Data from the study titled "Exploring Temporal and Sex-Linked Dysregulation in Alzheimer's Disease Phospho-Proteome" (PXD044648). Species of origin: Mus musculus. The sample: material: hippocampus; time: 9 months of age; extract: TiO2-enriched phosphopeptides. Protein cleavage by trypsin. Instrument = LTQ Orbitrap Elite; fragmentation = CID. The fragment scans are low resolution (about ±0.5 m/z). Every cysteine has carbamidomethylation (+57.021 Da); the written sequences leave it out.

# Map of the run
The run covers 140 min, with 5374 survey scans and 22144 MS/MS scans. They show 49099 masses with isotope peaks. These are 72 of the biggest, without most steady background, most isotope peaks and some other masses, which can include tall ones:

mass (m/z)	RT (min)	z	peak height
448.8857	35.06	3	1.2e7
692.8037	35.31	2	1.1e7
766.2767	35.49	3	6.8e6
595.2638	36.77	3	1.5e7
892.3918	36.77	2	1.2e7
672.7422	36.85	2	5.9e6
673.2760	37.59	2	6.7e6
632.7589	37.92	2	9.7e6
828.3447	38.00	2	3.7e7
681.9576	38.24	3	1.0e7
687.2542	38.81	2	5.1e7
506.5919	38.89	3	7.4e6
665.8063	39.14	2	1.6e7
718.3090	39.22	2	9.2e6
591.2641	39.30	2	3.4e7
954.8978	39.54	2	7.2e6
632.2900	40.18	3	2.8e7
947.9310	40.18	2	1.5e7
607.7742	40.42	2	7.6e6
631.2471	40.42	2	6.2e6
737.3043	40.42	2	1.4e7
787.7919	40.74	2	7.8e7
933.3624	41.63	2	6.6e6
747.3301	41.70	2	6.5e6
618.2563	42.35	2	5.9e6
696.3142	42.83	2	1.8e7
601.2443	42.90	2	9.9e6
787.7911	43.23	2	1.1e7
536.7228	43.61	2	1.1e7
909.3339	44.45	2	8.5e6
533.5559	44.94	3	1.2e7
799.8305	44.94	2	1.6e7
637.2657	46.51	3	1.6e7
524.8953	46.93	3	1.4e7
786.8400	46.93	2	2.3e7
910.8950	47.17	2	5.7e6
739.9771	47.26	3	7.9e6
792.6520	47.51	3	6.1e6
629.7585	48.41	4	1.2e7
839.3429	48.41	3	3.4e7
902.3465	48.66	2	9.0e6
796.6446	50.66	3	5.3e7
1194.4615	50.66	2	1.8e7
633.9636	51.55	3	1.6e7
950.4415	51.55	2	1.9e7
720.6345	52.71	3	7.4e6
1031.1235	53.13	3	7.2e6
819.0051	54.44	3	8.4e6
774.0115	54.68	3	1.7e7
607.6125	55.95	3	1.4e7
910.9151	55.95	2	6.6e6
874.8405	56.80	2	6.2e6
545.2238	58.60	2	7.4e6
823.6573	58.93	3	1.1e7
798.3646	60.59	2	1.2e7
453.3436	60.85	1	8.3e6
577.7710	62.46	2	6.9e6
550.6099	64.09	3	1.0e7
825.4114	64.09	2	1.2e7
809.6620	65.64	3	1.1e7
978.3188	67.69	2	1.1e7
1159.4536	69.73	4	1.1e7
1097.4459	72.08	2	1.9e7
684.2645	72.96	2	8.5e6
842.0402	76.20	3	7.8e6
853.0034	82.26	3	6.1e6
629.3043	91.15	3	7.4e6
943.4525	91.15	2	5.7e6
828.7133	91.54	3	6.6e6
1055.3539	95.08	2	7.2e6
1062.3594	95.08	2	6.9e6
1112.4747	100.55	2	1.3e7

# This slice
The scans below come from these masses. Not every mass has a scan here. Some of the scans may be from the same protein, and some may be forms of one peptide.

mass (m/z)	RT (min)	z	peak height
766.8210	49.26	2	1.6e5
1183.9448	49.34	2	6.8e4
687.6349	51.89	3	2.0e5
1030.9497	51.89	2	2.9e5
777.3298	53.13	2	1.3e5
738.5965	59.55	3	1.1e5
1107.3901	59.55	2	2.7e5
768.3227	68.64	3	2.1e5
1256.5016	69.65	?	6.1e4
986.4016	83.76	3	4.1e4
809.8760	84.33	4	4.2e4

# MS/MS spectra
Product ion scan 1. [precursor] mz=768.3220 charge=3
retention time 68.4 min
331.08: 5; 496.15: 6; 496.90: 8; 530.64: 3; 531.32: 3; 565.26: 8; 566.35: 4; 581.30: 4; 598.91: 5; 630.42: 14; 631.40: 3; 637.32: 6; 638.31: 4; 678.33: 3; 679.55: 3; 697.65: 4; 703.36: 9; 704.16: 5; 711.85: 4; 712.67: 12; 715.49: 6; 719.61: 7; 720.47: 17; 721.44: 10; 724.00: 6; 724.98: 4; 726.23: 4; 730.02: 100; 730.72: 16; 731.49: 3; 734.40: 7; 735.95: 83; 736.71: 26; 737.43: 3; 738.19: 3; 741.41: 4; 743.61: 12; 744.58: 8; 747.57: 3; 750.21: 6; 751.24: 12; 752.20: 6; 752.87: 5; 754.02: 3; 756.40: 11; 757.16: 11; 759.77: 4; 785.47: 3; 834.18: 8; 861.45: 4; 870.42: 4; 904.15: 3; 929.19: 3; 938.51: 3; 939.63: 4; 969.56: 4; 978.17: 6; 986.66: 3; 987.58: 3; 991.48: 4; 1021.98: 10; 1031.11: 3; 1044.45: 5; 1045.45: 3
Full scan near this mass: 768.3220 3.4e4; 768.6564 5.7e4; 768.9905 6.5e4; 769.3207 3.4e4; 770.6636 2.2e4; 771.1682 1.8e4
Rank 1: HEGLAET[+79.9663]PETS[+79.9663]PESLSFSPK
Chance of being right: 85%
Annotation: parent-H3PO4+++ at 735.95 | b7-H3PO4+ at 720.47 | y11++ at 630.42 | y13++ at 743.61 | b7-H3PO4+ 13C at 721.44 | y5+ at 565.26 | b6+ at 637.32 | b9+ at 1044.45 | y9+ at 991.48 | y5+ 13C at 566.35 | y6+ at 678.33 | b9+ 13C at 1045.45

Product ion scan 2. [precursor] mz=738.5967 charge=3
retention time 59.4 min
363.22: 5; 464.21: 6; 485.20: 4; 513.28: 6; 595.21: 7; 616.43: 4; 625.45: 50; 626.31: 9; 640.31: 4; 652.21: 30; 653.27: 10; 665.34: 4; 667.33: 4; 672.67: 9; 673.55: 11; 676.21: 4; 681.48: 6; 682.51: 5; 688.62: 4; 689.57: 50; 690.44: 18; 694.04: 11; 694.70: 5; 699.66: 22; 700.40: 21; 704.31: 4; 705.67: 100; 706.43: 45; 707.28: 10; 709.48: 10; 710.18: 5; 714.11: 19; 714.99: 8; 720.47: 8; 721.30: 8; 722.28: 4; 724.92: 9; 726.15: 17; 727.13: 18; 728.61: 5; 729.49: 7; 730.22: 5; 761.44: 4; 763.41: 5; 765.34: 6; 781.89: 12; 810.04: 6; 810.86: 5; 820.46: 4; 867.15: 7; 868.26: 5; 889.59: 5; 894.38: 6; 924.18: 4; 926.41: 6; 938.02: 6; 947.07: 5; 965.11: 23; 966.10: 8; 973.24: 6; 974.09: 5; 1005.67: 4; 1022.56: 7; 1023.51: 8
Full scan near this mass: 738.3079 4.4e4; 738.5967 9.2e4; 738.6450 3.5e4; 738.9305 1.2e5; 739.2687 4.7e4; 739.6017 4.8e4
Rank 1: ES[+79.9663]ES[+79.9663]DQEPEEEIGMTSEK
Chance of being right: 99%
Annotation: parent-H3PO4+++ at 705.67 | y11++ at 625.45 | y12++ at 689.57 | y6+ at 652.21 | b7+ at 965.11 | b12++ at 781.89 | y6+ 13C at 653.27 | y9+ at 1023.51 | b7+ 13C at 966.10 | y5+ at 595.21 | y7+ at 765.34 | y8+ at 894.38 | y4+ at 464.21 | y3+ at 363.22

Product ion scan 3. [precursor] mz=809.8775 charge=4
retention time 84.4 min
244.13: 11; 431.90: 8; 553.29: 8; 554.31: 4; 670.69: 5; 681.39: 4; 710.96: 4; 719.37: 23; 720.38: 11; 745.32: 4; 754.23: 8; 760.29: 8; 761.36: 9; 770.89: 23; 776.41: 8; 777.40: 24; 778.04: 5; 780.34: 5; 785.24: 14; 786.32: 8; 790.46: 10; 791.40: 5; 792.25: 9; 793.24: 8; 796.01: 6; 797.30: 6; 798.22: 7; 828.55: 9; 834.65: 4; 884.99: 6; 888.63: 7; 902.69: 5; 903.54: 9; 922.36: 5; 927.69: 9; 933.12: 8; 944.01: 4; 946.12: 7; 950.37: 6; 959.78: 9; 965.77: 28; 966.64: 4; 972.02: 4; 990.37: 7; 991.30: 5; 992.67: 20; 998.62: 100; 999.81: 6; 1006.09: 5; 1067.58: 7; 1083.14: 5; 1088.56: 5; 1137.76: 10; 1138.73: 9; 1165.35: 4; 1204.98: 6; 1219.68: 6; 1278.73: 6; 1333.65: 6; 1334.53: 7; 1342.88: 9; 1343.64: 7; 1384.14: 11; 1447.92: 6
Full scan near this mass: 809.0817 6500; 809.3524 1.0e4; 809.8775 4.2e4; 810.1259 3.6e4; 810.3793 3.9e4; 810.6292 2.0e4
Rank 1: VQPPSPLPSSIDSNSS[+79.9663]PEEAT[+79.9663]QFQPIVPK
Chance of being right: 25%
Other possibilities: VQPPSPLPSSIDSNS[+79.9663]S[+79.9663]PEEATQFQPIVPK (10%); VQPPSPLPSSIDSNS[+79.9663]SPEEAT[+79.9663]QFQPIVPK (10%); VQPPSPLPSSIDS[+79.9663]NSS[+79.9663]PEEATQFQPIVPK (5%)
The fragments leave the site open.
Annotation for the first candidate: b7+ at 719.37 | y2+ at 244.13 | b7+ 13C at 720.38 | y9+ at 1137.76 | b9+ at 903.54 | b24++ at 1342.88 | y7+ at 828.55 | y9+ 13C at 1138.73 | y5+ at 553.29 | y18++ at 1067.58 | b23++ at 1278.73 | b24-H2O++ at 1333.65 | b22++ at 1204.98 | b18++ at 950.37 | b19-H2O++ at 1006.09 | y6+ at 681.39

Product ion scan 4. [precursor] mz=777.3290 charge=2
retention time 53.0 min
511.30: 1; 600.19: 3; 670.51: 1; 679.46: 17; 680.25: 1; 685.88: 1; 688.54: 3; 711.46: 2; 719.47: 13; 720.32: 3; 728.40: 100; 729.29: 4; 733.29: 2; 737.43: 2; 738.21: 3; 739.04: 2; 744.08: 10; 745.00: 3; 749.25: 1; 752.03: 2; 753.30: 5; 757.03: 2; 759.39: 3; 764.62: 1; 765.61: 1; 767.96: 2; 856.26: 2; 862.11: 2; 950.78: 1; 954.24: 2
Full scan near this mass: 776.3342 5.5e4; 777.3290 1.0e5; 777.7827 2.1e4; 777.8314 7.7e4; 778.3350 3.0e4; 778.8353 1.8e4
Rank 1: IRQSDS[+79.9663]NAS[+79.9663]FLR
Chance of being right: 65%
Other possibilities: IRQS[+79.9663]DS[+79.9663]NASFLR (15%); IRQS[+79.9663]DSNAS[+79.9663]FLR (10%)
The fragments leave the site open.
Annotation for the first candidate: parent-H3PO4++ at 728.40 | b5+ at 600.19

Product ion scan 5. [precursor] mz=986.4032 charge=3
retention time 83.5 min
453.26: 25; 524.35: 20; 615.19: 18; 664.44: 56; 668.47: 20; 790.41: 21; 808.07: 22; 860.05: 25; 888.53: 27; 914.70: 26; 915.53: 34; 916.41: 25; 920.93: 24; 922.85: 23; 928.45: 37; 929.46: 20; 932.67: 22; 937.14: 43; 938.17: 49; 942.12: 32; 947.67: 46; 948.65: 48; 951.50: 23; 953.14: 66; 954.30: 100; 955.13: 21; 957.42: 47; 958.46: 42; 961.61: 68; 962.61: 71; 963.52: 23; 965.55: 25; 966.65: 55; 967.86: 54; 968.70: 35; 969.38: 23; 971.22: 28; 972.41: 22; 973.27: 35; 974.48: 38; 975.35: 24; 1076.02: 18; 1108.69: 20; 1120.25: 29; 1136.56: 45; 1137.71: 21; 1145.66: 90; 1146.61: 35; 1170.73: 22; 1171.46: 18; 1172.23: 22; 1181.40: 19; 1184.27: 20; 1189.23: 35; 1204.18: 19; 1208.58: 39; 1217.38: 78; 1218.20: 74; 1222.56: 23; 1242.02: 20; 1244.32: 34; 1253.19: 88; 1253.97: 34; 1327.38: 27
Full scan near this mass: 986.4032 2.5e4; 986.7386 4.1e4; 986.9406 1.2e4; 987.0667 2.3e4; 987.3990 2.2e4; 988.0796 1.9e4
Rank 1: [-17.0265]-QEVIAGSPCSSLMEGTPQIS[+79.9663]S[+79.9663]EESYK
Chance of being right: 25%
Other possibilities: [-17.0265]-QEVIAGSPCSSLMEGTPQIS[+79.9663]SEES[+79.9663]YK (25%); [-17.0265]-QEVIAGSPCSSLMEGTPQISS[+79.9663]EES[+79.9663]YK (20%)
The fragments leave the site open.
Annotation for the first candidate: y19++ at 1145.66 | y22++ at 1253.19 | y21++ at 1217.38 | y10++ at 664.44 | b18++ at 928.45 | y20++ at 1189.23 | y16++ at 973.27 | y7-H2O+ at 971.22 | y10+ at 1327.38 | b4+ at 453.26 | y13++ at 808.07 | y7-H2O+ 13C at 972.41 | b5+ at 524.35 | b7+ at 668.47 | y22-H3PO4++ at 1204.18

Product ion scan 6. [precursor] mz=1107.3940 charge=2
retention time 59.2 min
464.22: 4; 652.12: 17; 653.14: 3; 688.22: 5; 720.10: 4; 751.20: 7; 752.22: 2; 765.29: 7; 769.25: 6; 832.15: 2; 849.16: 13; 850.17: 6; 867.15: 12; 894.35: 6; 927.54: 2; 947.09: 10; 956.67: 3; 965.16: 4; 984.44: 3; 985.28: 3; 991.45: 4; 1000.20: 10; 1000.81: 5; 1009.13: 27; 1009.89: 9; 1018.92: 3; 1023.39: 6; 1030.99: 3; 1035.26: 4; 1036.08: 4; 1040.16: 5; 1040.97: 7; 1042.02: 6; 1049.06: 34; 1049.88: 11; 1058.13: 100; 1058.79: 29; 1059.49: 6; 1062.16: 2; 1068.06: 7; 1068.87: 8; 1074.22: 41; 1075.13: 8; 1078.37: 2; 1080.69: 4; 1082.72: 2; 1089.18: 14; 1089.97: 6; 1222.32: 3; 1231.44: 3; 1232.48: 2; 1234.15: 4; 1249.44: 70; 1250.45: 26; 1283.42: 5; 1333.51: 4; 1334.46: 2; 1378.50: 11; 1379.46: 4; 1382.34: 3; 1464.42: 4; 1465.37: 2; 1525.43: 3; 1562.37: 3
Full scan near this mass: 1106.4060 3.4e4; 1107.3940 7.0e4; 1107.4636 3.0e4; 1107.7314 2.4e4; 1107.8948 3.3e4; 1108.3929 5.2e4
The same neutral mass as scan 2, at another charge and at about the same time. Shared peaks include scan 2's b7+, y4+, y6+, y7+, y8+ and y9+.
Rank 1: ES[+79.9663]ES[+79.9663]DQEPEEEIGMTSEK
Chance of being right: 90%
Annotation: parent-H3PO4++ at 1058.13 | y11+ at 1249.44 | y11+ 13C at 1250.45 | y6+ at 652.12 | b7-H3PO4+ at 867.15 | y12+ at 1378.50 | b7-H2O+ at 947.09 | y7+ at 765.29 | y8+ at 894.35 | y9+ at 1023.39 | y12+ 13C at 1379.46 | b7+ at 965.16 | b12-H3PO4+ at 1464.42 | y4+ at 464.22 | b12+ at 1562.37 | y11-H2O+ at 1231.44 | b10-H3PO4+ at 1222.32 | y6+ 13C at 653.14 | b8+ at 1062.16 | b12-H3PO4+ 13C at 1465.37

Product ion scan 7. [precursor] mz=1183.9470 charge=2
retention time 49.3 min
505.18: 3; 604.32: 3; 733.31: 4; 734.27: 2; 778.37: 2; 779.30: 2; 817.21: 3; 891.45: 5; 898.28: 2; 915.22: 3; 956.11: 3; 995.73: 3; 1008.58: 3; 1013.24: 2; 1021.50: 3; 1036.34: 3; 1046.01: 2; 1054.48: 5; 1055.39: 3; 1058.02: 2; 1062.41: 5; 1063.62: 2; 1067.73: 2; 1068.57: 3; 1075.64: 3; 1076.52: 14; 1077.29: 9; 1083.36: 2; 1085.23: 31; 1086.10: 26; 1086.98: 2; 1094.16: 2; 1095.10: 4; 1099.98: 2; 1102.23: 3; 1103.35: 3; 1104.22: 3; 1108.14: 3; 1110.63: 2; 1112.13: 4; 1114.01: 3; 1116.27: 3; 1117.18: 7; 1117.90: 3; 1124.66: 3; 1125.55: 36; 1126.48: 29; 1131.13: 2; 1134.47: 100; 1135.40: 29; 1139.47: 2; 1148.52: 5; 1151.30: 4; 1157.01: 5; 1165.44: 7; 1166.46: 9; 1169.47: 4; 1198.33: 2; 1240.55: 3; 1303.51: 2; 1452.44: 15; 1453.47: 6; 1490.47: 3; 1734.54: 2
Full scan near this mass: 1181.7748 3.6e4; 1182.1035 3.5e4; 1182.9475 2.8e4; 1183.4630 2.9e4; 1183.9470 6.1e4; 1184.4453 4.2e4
Rank 1: QDGS[+79.9663]SSASDPDADYSAEVNDEK
Chance of being right: 35%
Other possibilities: QDGSSSAS[+79.9663]DPDADYSAEVNDEK (25%); QDGSS[+79.9663]SASDPDADYSAEVNDEK (20%); QDGSSS[+79.9663]ASDPDADYSAEVNDEK (10%)
The fragments leave the site open.
Annotation for the first candidate: parent-H3PO4++ at 1134.47 | y13+ at 1452.44 | y13+ 13C at 1453.47 | y8+ at 891.45 | y9+ at 1054.48 | y20++ at 1062.41 | y10+ at 1169.47 | y6+ at 733.31 | y11+ at 1240.55 | b9-H3PO4+ at 817.21 | y5+ at 604.32 | b9+ at 915.22 | y9+ 13C at 1055.39 | y4+ at 505.18 | b12+ at 1198.33 | y6+ 13C at 734.27 | b9-NH3+ at 898.28

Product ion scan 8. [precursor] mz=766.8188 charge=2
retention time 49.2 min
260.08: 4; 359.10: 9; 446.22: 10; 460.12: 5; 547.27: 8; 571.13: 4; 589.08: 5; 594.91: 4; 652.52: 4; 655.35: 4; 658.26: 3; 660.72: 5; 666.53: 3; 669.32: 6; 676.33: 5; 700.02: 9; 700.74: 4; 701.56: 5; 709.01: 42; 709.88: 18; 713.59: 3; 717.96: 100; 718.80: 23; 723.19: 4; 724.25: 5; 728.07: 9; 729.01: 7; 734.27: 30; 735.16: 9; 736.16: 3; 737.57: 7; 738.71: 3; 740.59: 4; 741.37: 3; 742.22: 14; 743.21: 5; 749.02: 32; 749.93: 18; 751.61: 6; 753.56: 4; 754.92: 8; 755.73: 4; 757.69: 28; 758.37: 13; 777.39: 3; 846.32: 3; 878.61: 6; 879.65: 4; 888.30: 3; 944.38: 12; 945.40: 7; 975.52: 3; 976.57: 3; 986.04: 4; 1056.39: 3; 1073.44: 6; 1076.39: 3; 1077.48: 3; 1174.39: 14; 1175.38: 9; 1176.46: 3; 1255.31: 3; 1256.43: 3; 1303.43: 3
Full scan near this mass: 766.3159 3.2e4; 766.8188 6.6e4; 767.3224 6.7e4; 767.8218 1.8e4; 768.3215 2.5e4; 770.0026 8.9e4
Rank 1: NDETES[+79.9663]TETSVLK
Chance of being right: 98%
Annotation: parent-H3PO4++ at 717.96 | parent-H2O++ at 757.69 | y10+ or b10+ at 1174.39 | y8+ at 944.38 | y4+ at 446.22 | b3+ at 359.10 | a6+ at 728.07 | y5+ at 547.27 | y8+ 13C at 945.40 | y9+ at 1073.44 | b5+ at 589.08 | y6+ at 676.33 | b4+ at 460.12 | y12-H3PO4++ at 660.72 | y2+ at 260.08 | b5-H2O+ at 571.13 | y9-H3PO4+ at 975.52 | y7+ at 777.39 | y8-H3PO4+ at 846.32 | b11-NH3+ at 1256.43 | b11-H2O+ at 1255.31 | b8-H3PO4+ at 888.30 | y11+ at 1303.43 | y9-NH3+ at 1056.39

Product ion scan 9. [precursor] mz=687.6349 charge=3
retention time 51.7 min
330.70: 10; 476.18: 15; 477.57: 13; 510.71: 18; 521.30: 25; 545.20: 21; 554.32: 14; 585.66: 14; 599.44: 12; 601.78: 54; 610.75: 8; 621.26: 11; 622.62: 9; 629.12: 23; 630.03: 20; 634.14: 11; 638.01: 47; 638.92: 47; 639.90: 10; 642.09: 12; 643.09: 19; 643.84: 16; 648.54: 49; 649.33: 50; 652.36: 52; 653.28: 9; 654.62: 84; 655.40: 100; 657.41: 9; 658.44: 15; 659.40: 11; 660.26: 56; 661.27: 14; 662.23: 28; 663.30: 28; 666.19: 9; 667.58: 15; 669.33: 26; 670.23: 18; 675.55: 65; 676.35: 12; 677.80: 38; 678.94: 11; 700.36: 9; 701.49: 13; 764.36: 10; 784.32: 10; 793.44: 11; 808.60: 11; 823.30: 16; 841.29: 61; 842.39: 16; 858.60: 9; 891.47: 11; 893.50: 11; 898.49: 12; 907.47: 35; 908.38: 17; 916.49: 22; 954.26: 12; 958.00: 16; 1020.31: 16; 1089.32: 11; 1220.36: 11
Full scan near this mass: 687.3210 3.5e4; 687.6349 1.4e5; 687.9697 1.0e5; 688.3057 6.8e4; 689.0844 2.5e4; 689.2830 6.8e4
Rank 1: TQSESETQESLT[+79.9663]PSEVTK
Chance of being right: 98%
Annotation: parent-H3PO4+++ at 655.40 | y7+ at 841.29 | y6+ at 660.26 | b11-H2O++ at 601.78 | b12-H3PO4++ at 652.36 | b16++ at 907.47 | b6+ at 662.23 | y9++ at 521.30 | y16++ at 916.49 | y5-H2O+ or b10-H2O++ at 545.20 | b9++ at 510.71 | y7+ 13C at 842.39 | b9+ at 1020.31 | b17++ at 958.00 | y7-H2O+ at 823.30 | y4+ at 476.18 | y6+ 13C at 661.27 | y10++ at 585.66 | b10++ at 554.32 | b12++ at 701.49 | b16-H2O++ at 898.49 | y8+ at 954.26 | b14++ at 793.44 | b8+ at 891.47 | y14++ or b15-H3PO4++ at 808.60 | b11+ at 1220.36 | y6++ at 330.70 | y12++ at 700.36 | b16-H3PO4++ at 858.60 | b11++ at 610.75

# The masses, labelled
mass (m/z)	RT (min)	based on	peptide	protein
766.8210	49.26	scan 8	NDETES[+79.9663]TETSVLK	Ank2
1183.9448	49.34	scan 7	QDGS[+79.9663]SSASDPDADYSAEVNDEK (site uncertain)	Ank2
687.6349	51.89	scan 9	TQSESETQESLT[+79.9663]PSEVTK	Ank2
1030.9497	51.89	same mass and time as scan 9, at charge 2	TQSESETQESLT[+79.9663]PSEVTK	Ank2
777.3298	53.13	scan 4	IRQSDS[+79.9663]NAS[+79.9663]FLR (site uncertain)	a variant or close relative of Ank2
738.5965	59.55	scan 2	ES[+79.9663]ES[+79.9663]DQEPEEEIGMTSEK	Ank2
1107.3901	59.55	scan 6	ES[+79.9663]ES[+79.9663]DQEPEEEIGMTSEK	Ank2
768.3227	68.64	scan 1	HEGLAET[+79.9663]PETS[+79.9663]PESLSFSPK	Ank2
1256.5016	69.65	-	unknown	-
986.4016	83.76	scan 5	[-17.0265]-QEVIAGSPCSSLMEGTPQIS[+79.9663]S[+79.9663]EESYK (only a guess)	Ank2, if the peptide is right
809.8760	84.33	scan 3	VQPPSPLPSSIDSNSS[+79.9663]PEEAT[+79.9663]QFQPIVPK (only a guess)	Ank2, if the peptide is right

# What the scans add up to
- Scans 1, 2, 4, 6, 7, 8 and 9: 6 peptides of Ankyrin-2 (Ank2, Q8C8R3) or of its close relatives. Scans 3 and 5 may belong here too.